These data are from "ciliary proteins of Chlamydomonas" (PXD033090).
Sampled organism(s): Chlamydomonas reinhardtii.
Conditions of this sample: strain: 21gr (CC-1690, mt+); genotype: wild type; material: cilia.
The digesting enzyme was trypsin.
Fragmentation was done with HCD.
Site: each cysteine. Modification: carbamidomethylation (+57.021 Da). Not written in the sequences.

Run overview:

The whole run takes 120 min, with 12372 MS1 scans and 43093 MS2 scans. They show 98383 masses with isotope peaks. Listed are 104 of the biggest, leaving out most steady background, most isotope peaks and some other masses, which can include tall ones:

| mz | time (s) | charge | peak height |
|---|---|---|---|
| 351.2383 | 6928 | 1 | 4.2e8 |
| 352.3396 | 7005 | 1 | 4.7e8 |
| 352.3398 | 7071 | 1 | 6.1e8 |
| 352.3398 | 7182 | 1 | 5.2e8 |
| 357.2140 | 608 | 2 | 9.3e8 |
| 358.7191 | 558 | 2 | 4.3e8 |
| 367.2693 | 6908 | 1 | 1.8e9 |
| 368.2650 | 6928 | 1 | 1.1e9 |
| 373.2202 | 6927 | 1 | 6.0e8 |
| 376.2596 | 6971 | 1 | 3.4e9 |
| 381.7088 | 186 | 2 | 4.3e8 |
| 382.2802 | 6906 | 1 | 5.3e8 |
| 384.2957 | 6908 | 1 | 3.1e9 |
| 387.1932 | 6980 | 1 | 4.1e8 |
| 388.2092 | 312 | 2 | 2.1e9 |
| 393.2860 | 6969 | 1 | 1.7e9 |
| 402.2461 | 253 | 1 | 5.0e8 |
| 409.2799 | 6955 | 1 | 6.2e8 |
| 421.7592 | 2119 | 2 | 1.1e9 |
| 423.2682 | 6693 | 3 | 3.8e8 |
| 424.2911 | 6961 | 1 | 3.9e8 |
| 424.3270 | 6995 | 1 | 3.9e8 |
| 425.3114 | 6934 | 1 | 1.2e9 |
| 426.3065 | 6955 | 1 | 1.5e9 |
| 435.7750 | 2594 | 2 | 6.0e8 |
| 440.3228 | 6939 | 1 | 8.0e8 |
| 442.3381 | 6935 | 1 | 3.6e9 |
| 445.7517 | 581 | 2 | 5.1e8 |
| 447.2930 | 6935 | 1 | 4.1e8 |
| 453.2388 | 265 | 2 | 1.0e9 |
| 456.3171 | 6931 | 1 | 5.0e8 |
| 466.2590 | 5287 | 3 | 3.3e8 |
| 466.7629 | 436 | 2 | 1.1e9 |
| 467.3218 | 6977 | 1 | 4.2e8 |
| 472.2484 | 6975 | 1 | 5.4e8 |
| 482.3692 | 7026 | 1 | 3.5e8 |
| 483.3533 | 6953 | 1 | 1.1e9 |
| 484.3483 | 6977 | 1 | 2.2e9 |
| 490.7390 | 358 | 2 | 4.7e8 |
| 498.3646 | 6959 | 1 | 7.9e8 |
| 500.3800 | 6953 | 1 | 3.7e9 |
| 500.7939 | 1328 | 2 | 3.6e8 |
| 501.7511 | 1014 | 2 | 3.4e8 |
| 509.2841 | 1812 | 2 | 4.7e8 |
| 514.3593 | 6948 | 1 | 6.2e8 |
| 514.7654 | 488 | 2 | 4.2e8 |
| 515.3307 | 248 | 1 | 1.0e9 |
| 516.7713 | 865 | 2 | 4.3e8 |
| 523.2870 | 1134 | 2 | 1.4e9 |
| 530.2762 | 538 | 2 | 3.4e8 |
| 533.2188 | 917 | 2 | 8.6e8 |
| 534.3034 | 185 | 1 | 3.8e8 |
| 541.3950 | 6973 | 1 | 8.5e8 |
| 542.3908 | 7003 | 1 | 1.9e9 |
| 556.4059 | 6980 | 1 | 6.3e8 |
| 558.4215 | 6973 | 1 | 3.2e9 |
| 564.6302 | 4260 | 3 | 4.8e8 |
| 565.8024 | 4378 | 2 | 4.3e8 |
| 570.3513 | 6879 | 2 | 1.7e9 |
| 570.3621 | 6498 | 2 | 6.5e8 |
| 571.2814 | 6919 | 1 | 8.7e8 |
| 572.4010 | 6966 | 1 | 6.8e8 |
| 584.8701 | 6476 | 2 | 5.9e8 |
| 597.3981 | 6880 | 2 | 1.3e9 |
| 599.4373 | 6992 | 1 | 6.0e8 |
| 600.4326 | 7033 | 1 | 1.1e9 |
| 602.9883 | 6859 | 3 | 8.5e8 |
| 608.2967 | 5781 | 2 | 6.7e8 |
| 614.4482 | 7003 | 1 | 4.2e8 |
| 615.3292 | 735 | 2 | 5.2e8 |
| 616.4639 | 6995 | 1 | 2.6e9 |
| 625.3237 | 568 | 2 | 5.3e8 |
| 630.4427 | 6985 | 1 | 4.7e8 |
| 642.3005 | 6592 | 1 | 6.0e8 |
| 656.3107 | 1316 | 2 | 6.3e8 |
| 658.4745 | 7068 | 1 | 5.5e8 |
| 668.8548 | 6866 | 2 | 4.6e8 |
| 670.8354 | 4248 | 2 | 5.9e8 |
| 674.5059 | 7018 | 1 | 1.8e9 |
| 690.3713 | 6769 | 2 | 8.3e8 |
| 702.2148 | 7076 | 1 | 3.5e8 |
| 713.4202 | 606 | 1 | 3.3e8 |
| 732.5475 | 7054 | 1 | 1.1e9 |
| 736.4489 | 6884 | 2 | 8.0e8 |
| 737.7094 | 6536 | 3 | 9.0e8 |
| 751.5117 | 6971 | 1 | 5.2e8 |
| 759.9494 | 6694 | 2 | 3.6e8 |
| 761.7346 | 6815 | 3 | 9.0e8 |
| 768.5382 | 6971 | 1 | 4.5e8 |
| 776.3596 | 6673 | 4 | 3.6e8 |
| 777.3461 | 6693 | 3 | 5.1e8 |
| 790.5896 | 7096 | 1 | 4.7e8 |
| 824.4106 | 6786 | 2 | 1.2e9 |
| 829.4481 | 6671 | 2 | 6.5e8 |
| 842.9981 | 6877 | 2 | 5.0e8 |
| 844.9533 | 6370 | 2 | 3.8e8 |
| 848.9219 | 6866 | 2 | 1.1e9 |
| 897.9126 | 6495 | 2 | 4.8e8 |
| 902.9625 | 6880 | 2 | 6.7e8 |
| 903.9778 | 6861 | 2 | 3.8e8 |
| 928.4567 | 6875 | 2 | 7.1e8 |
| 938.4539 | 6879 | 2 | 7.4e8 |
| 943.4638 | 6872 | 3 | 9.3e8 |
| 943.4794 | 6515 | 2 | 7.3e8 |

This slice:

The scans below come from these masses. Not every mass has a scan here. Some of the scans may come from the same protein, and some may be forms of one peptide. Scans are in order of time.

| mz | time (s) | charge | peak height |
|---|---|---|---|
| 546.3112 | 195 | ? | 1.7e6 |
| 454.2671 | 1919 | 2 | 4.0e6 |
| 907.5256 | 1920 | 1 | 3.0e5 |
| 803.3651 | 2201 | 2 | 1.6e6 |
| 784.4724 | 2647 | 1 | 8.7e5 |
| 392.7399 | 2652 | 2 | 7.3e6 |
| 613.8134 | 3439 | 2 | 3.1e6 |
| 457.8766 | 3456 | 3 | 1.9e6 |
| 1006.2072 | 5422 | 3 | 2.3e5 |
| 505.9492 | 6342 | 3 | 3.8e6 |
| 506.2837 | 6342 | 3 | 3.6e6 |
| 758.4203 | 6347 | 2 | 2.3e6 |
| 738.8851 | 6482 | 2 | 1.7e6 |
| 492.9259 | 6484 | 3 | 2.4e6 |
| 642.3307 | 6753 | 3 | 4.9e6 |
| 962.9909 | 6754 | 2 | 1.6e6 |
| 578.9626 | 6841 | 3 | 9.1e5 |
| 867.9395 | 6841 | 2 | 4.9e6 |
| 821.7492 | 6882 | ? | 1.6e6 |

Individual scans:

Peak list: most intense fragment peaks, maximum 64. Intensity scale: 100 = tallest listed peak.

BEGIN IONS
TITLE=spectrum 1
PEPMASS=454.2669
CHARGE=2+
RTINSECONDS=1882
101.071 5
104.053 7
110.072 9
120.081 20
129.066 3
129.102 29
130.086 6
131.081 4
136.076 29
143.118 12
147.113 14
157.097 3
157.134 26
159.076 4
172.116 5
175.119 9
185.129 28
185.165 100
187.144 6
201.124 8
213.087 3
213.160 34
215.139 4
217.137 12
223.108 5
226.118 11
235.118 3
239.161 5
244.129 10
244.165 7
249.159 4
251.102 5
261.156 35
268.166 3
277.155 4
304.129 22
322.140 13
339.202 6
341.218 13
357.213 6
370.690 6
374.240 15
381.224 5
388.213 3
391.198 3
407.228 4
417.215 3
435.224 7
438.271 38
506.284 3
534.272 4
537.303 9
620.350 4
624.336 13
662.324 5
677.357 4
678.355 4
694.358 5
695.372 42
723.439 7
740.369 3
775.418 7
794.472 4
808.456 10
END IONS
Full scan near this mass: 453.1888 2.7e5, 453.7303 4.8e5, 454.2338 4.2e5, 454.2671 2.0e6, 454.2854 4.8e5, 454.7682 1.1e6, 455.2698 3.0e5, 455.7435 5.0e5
Best candidate: VLASYLNK - 99%
Source protein: Dynein-1-beta heavy chain, flagellar inner arm I1 complex (DHC10, Q9MBF8)
Fragment matches:
ion	m/z
y1-H2O	129.102
y1-NH3	130.086
internal AS-CO	131.081
immonium Y	136.076
y1	147.113
internal LA-CO	157.134
internal AS	159.076
internal LA	185.129
a2	185.165
b2	213.160
internal SY-CO	223.108
y2-NH3	244.129
internal YL-CO	249.159
internal SY	251.102
y2	261.156
internal YL	277.155
internal ASY-H2O	304.129
internal ASY	322.140
y3-NH3	357.213
y3	374.240
internal YLN	391.198
internal LASY	435.224
y4	537.303
y5	624.336
y6-H2O	677.357
y6	695.372
y7	808.456

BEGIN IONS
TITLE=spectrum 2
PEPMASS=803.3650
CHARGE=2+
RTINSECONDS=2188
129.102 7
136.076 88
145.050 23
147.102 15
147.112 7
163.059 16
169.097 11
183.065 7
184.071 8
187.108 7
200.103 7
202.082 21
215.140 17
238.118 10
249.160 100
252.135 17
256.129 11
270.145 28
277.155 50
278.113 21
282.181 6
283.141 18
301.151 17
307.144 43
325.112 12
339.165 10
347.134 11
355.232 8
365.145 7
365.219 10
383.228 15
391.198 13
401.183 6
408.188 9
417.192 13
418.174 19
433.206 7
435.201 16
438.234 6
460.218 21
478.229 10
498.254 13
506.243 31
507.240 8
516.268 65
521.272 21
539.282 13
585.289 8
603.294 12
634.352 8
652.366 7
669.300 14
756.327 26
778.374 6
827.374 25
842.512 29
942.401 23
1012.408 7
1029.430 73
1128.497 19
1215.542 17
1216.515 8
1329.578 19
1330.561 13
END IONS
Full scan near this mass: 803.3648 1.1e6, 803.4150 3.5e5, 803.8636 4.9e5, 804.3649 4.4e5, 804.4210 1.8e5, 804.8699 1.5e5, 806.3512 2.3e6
Best candidate: LYNSVSDASYAQCK - 99%
Source protein: Dynein-1-beta heavy chain, flagellar inner arm I1 complex (DHC10, Q9MBF8)
Fragment matches:
ion	m/z
y1-H2O	129.102
immonium Y	136.076
y1	147.112
internal SV-H2O	169.097
internal NS-H2O	184.071
internal SV	187.108
internal AQ	200.103
internal NS	202.082
a2	249.160
b2	277.155
internal YN	278.113
internal NSV-H2O	283.141
internal NSV	301.151
y2	307.144
internal YNS-H2O	347.134
internal YNS	365.145
b3	391.198
y3-H2O	417.192
y3-NH3	418.174
y3	435.201
b4-H2O	460.218
b4	478.229
y4	506.243
y5	669.300
y6	756.327
y7	827.374
y8	942.401
y9-NH3	1012.408
y9	1029.430
y10	1128.497
y11	1215.542
y12	1329.578

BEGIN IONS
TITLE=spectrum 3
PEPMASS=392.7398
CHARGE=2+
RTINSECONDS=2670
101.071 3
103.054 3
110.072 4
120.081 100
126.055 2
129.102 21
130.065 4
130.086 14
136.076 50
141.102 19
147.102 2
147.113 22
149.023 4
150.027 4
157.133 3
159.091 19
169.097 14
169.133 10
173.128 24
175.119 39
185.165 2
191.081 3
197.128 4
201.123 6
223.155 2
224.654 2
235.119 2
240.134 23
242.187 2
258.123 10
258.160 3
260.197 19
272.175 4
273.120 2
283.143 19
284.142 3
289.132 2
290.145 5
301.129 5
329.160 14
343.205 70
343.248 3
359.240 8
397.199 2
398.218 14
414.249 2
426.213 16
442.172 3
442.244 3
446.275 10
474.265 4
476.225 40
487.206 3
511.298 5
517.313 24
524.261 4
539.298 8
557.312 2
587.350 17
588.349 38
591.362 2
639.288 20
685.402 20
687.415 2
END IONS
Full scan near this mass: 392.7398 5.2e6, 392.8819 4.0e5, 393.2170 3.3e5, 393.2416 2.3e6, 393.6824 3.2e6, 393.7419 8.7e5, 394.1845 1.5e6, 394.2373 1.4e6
Best candidate: VPAAWLK - 99%
Source protein: Dynein-1-beta heavy chain, flagellar inner arm I1 complex (DHC10, Q9MBF8)
Fragment matches:
ion	m/z
y1-H2O	129.102
y1-NH3	130.086
y1	147.113
immonium W	159.091
a2	169.133
b2	197.128
internal PAA	240.134
y2-H2O	242.187
y2	260.197
internal AAW	329.160
y6(2+)	343.205
internal PAAW	426.213
internal AAWL	442.244
y3	446.275
y4	517.313
internal PAAWL	539.298
y5	588.349
y6	685.402

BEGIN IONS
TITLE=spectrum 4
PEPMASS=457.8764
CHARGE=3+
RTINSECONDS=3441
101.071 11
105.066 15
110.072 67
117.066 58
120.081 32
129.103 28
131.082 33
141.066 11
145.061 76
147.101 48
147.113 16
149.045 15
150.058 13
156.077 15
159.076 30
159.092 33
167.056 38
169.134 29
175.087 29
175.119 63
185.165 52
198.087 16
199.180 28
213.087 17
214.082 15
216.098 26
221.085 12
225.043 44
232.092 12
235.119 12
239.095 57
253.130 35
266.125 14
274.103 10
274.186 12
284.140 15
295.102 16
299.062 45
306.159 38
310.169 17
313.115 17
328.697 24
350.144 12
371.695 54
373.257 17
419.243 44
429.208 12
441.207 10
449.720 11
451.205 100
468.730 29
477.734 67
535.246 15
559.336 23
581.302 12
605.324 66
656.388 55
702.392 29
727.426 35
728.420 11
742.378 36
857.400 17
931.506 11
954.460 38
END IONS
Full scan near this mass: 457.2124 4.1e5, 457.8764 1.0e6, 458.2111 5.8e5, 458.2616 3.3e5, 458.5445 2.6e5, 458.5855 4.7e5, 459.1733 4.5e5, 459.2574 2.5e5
Best candidate: SGSADPDHWIMR - 99%
Source protein: Dynein-1-beta heavy chain, flagellar inner arm I1 complex (DHC10, Q9MBF8)
Fragment matches:
ion	m/z
immonium H	110.072
a2	117.066
b2	145.061
immonium W	159.092
y1	175.119
internal GSA-H2O	198.087
b3-H2O	214.082
internal GSA	216.098
b3	232.092
internal SAD	274.103
y2	306.159
internal PDH	350.144
y5(2+)	371.695
y3	419.243
y6(2+)	429.208
y7-H2O(2+)	468.730
y7(2+)	477.734
y8(2+)	535.246
y4	605.324
y5	742.378
y7	954.460

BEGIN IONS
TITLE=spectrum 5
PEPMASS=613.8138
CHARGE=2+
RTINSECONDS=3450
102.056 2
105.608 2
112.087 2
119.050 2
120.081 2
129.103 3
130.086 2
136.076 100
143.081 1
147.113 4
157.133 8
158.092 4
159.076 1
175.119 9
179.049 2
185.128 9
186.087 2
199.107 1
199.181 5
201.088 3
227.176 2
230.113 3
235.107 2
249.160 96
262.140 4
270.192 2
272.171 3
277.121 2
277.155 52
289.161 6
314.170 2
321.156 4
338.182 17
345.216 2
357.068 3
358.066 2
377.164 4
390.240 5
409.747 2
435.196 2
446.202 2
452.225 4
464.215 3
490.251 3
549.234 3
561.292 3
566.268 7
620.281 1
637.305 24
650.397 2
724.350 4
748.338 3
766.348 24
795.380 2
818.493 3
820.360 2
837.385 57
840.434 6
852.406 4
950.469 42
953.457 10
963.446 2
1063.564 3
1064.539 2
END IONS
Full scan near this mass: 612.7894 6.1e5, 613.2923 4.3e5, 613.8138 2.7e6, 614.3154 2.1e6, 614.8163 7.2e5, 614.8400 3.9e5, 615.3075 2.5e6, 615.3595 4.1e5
Best candidate: YLIAEANYGGR - 99%
Source protein: Dynein-1-beta heavy chain, flagellar inner arm I1 complex (DHC10, Q9MBF8)
Fragment matches:
ion	m/z
immonium E	102.056
immonium R-NH3	112.087
immonium Y	136.076
internal IA-CO	157.133
y1-NH3	158.092
y1	175.119
internal IA	185.128
internal AN	186.087
internal LI-CO	199.181
internal AE	201.088
internal LI	227.176
a2	249.160
b2	277.155
y3	289.161
internal IAE	314.170
b3	390.240
y4-NH3	435.196
y4	452.225
y5	566.268
y6-NH3	620.281
y6	637.305
y7-H2O	748.338
y7	766.348
y8-NH3	820.360
y8	837.385
y9	950.469

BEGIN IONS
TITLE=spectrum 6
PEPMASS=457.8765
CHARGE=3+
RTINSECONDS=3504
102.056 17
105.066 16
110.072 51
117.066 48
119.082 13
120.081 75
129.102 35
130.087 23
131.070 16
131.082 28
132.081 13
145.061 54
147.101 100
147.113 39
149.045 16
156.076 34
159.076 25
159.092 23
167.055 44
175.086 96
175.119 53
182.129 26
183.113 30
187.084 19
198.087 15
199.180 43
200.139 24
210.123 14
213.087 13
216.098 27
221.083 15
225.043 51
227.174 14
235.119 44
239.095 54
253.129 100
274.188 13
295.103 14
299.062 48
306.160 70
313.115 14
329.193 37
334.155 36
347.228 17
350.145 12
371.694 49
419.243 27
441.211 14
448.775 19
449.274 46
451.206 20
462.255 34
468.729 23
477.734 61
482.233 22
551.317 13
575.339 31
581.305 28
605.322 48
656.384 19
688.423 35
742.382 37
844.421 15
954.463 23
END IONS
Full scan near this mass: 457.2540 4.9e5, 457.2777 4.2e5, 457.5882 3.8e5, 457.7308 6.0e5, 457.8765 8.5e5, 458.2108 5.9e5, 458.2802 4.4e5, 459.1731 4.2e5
Same precursor as scan 4. The peaks in common include that scan's y1, y2, y3, y4, y5, y5(2+), y7 and y7(2+).
Best candidate: SGSADPDHWIMR - 99%
Source protein: Dynein-1-beta heavy chain, flagellar inner arm I1 complex (DHC10, Q9MBF8)
Fragment matches:
ion	m/z
immonium H	110.072
a2	117.066
b2	145.061
immonium W	159.092
y1	175.119
internal GSA-H2O	198.087
y3(2+)	210.123
internal GSA	216.098
y2	306.160
internal PDH	350.145
y5(2+)	371.694
y3	419.243
y7-H2O(2+)	468.729
y7(2+)	477.734
y4	605.322
y5	742.382
y7	954.463

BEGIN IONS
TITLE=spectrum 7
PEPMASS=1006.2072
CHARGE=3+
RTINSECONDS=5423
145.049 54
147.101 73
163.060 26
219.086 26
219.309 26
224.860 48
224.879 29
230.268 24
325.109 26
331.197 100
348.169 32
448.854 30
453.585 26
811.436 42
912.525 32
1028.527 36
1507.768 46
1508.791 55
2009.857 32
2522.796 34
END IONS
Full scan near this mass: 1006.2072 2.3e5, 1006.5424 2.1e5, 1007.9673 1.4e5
Best candidate: not identified

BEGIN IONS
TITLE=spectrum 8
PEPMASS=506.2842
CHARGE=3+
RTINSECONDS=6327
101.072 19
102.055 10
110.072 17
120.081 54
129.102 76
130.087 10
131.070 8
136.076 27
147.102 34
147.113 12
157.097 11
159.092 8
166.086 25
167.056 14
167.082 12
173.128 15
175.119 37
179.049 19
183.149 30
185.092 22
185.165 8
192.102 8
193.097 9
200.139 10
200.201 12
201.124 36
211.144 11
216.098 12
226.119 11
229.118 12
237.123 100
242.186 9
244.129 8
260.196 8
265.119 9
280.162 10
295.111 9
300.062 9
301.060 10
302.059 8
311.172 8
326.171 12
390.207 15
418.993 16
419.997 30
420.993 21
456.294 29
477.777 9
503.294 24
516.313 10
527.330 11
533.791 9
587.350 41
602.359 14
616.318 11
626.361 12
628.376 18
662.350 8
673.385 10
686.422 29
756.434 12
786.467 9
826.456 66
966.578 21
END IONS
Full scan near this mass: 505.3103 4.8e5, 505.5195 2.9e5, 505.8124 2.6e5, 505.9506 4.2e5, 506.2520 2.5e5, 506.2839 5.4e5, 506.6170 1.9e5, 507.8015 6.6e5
Best candidate: TYPSLKPLGPWTR via the M+1 peak - 70%
Source protein: Dynein-1-beta heavy chain, flagellar inner arm I1 complex (DHC10, Q9MBF8), if the peptide is right
Fragment matches:
ion	m/z
immonium Y	136.076
immonium W	159.092
y1	175.119
a2	237.123
b2	265.119
y8(2+)	477.777
y5	616.318
y11(2+)	626.361
b12-H2O(2+)	662.350
y7	826.456

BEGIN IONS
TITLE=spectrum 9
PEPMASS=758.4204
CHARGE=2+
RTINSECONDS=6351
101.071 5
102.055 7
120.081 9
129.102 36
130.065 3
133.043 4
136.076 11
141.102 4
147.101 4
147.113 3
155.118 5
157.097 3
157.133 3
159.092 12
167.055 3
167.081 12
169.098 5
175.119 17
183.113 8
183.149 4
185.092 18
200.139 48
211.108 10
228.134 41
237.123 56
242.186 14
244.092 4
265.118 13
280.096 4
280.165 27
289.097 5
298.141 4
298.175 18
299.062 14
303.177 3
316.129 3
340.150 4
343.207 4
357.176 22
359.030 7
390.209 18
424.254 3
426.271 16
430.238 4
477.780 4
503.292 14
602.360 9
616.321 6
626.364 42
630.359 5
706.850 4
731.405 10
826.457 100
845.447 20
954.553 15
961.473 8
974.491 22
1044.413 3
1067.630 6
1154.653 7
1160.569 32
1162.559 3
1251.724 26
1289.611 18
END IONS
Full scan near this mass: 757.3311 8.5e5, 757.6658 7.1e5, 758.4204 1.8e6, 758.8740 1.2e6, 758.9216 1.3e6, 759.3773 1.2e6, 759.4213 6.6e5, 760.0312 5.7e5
Best candidate: TYPSLKPLGPWTR - 99%
Source protein: Dynein-1-beta heavy chain, flagellar inner arm I1 complex (DHC10, Q9MBF8)
Fragment matches:
ion	m/z
immonium Y	136.076
immonium W	159.092
y1	175.119
a2	237.123
b2	265.118
internal PSL-H2O	280.165
internal PSL	298.175
internal PSLK	426.271
y8(2+)	477.780
y5	616.321
y11(2+)	626.364
y7	826.457
y8	954.553
y9	1067.630
y11	1251.724
Likely interfering peptide: NLEWENEVLSQR, 2+, precursor 758.87. Ions: b2 228.134, y2 303.177, b3 357.176, y3 390.209, y4 503.292, y5 602.360, y6 731.405, y7 845.447, y8 974.491, y9 1160.569, y10 1289.611

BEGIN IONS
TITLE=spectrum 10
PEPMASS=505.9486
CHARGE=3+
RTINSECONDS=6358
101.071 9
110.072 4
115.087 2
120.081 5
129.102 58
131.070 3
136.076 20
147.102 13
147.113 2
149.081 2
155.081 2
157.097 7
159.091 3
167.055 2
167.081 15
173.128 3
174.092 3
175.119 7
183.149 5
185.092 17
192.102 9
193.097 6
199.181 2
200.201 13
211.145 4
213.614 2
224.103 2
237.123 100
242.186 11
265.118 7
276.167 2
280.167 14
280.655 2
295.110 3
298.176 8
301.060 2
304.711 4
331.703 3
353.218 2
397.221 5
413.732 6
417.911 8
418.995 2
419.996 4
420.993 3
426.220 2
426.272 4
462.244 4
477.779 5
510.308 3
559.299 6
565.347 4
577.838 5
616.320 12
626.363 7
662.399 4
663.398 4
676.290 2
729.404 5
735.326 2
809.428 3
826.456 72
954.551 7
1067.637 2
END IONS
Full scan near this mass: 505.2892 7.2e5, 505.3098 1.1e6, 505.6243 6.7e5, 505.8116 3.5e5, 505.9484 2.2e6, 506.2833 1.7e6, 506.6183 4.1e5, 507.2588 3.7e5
The same neutral mass as scan 9, at another charge and at about the same time. Shared peaks include scan 9's b2, y1, y5, y7, y8, y8(2+), y9 and y11(2+).
Best candidate: TYPSLKPLGPWTR - 99%
Source protein: Dynein-1-beta heavy chain, flagellar inner arm I1 complex (DHC10, Q9MBF8)
Fragment matches:
ion	m/z
immonium Y	136.076
internal GP	155.081
internal PS-CO	157.097
immonium W	159.091
internal PS-H2O	167.081
y1	175.119
internal PL-CO	183.149
internal PS	185.092
internal PL	211.145
a2	237.123
internal LK	242.186
b2	265.118
y2	276.167
internal PSL-H2O	280.167
internal PSL	298.176
y7(2+)	413.732
y11(3+)	417.911
internal PSLK	426.272
y3	462.244
y8(2+)	477.779
y4	559.299
y10(2+)	577.838
y5	616.320
y11(2+)	626.363
y6	729.404
y7-NH3	809.428
y7	826.456
y8	954.551
y9	1067.637

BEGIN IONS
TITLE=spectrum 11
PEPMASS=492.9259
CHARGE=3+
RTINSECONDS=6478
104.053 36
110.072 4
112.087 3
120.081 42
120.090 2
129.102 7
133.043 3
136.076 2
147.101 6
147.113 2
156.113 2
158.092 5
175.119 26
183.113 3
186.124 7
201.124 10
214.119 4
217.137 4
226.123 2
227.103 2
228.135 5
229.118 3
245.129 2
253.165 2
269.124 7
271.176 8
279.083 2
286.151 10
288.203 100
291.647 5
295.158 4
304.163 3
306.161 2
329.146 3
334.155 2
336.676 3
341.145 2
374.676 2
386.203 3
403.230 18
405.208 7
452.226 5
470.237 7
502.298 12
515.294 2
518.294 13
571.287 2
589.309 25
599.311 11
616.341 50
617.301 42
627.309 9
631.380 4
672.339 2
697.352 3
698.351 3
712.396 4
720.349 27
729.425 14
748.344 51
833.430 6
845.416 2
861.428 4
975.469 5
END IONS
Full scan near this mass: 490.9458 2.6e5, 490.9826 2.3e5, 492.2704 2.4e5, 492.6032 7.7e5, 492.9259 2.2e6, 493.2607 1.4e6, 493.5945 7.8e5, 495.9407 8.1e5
Best candidate: ERPSFMINVDLR - 99%
Source protein: Dynein-1-beta heavy chain, flagellar inner arm I1 complex (DHC10, Q9MBF8)
Fragment matches:
ion	m/z
immonium M	104.053
immonium R-NH3	112.087
immonium F	120.081
y1-NH3	158.092
y1	175.119
internal NV-CO	186.124
internal NV	214.119
internal MI-CO	217.137
internal IN	228.135
internal MI	245.129
b2-NH3	269.124
y2-NH3	271.176
b2	286.151
y2	288.203
internal NVD	329.146
b6(2+)	374.676
y3-NH3	386.203
y3	403.230
b4-H2O	452.226
b4	470.237
y4	502.298
a5	589.309
y5-NH3	599.311
y5	616.341
b5	617.301
y6-NH3	712.396
a6	720.349
y6	729.425
b6	748.344
a7	833.430
b7	861.428
b8	975.469
Likely interfering peptide: DLKPENFLLTER, 3+, precursor 492.27. Ions: b2 229.118, y2 304.163, y3 405.208, y4 518.294, y5 631.380, b6 697.352

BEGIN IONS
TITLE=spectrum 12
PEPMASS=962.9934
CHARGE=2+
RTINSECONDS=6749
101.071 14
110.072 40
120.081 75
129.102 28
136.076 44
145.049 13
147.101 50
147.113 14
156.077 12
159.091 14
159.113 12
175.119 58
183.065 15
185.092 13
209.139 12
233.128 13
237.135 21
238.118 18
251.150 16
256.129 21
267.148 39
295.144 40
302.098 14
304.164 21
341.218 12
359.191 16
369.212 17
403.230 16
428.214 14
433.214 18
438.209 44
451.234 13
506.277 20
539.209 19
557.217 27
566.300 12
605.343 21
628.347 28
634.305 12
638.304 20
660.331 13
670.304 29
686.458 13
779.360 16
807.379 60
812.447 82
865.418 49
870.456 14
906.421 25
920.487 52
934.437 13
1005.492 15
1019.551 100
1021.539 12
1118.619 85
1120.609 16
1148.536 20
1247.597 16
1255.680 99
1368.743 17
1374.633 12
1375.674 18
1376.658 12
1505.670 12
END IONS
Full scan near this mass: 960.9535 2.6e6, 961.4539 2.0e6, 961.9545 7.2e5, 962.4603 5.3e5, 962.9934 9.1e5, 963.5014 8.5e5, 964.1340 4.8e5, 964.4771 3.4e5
Best candidate: ADDPSALHVVLFQEVER - 99%
Source protein: Dynein-1-beta heavy chain, flagellar inner arm I1 complex (DHC10, Q9MBF8)
Fragment matches:
ion	m/z
immonium Q	101.071
immonium H	110.072
immonium F	120.081
y1	175.119
internal PS	185.092
internal HV-CO	209.139
internal HV	237.135
internal PSA-H2O	238.118
internal LH	251.150
internal PSA	256.129
b3	302.098
y2	304.164
internal PSAL	369.212
y3	403.230
b6-H2O	539.209
b6	557.217
internal PSALHV	605.343
y10(2+)	628.347
y5	660.331
b7	670.304
y14(2+)	812.447
y7	920.487
b10	1005.492
y8	1019.551
y9	1118.619
y10	1255.680

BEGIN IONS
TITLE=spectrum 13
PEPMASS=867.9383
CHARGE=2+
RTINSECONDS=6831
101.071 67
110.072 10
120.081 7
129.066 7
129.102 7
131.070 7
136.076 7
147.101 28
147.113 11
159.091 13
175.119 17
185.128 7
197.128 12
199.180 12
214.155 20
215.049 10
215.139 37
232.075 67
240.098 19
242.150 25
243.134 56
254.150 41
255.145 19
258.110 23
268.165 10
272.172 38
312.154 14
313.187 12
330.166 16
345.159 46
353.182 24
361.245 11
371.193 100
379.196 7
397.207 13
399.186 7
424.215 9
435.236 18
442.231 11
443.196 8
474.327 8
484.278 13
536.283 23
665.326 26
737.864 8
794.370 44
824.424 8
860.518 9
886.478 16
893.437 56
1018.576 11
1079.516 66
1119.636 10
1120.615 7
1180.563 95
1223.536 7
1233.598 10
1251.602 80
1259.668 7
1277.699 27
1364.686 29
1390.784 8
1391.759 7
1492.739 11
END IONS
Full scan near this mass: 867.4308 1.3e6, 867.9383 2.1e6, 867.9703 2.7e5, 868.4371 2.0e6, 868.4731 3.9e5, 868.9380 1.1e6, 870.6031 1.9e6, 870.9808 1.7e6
Best candidate: IEQLATWVEETYPR - 99%
Source protein: Dynein-1-beta heavy chain, flagellar inner arm I1 complex (DHC10, Q9MBF8)
Fragment matches:
ion	m/z
immonium Q	101.071
immonium Y	136.076
immonium W	159.091
y1	175.119
internal LA	185.128
internal QL-CO	214.155
a2	215.139
internal EQ-H2O	240.098
internal QL	242.150
b2	243.134
y2-NH3	255.145
internal EQ	258.110
y2	272.172
internal QLA	313.187
b3-H2O	353.182
b3	371.193
y3	435.236
internal EQLA	442.231
b4	484.278
y4	536.283
y5	665.326
y12-H2O(2+)	737.864
y6	794.370
b7-H2O	824.424
y7	893.437
y8	1079.516
y9	1180.563
y10-H2O	1233.598
y10	1251.602
y11	1364.686
y12	1492.739

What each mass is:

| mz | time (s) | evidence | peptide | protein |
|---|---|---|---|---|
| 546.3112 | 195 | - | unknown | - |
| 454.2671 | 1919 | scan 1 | VLASYLNK | DHC10 |
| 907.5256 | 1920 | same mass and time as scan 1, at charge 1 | VLASYLNK | DHC10 |
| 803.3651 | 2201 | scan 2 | LYNSVSDASYAQCK | DHC10 |
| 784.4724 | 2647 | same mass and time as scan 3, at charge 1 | VPAAWLK | DHC10 |
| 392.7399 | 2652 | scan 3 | VPAAWLK | DHC10 |
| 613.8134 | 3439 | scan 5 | YLIAEANYGGR | DHC10 |
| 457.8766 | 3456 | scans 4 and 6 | SGSADPDHWIMR | DHC10 |
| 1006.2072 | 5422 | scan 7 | unknown | - |
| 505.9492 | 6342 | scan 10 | TYPSLKPLGPWTR | DHC10 |
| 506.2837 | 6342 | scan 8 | TYPSLKPLGPWTR via the M+1 peak (uncertain) | DHC10, if the peptide is right |
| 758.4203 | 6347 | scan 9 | TYPSLKPLGPWTR | DHC10 |
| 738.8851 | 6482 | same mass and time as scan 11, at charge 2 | ERPSFMINVDLR | DHC10 |
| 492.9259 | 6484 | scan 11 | ERPSFMINVDLR | DHC10 |
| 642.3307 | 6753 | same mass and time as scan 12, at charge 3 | ADDPSALHVVLFQEVER | DHC10 |
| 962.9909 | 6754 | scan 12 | ADDPSALHVVLFQEVER | DHC10 |
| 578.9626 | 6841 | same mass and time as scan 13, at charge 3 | IEQLATWVEETYPR | DHC10 |
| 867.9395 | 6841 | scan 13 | IEQLATWVEETYPR | DHC10 |
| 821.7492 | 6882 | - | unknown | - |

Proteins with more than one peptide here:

- Scans 1, 2, 3, 4, 5, 6, 9, 10, 11, 12 and 13: 9 peptides of Dynein-1-beta heavy chain, flagellar inner arm I1 complex (DHC10, Q9MBF8). These scans cover residues 4046-4059, 4124-4134, 4143-4150, 4266-4282, 4323-4342, 4348-4361 and 4480-4503 of its 4513 residues. Scan 8 may belong here too.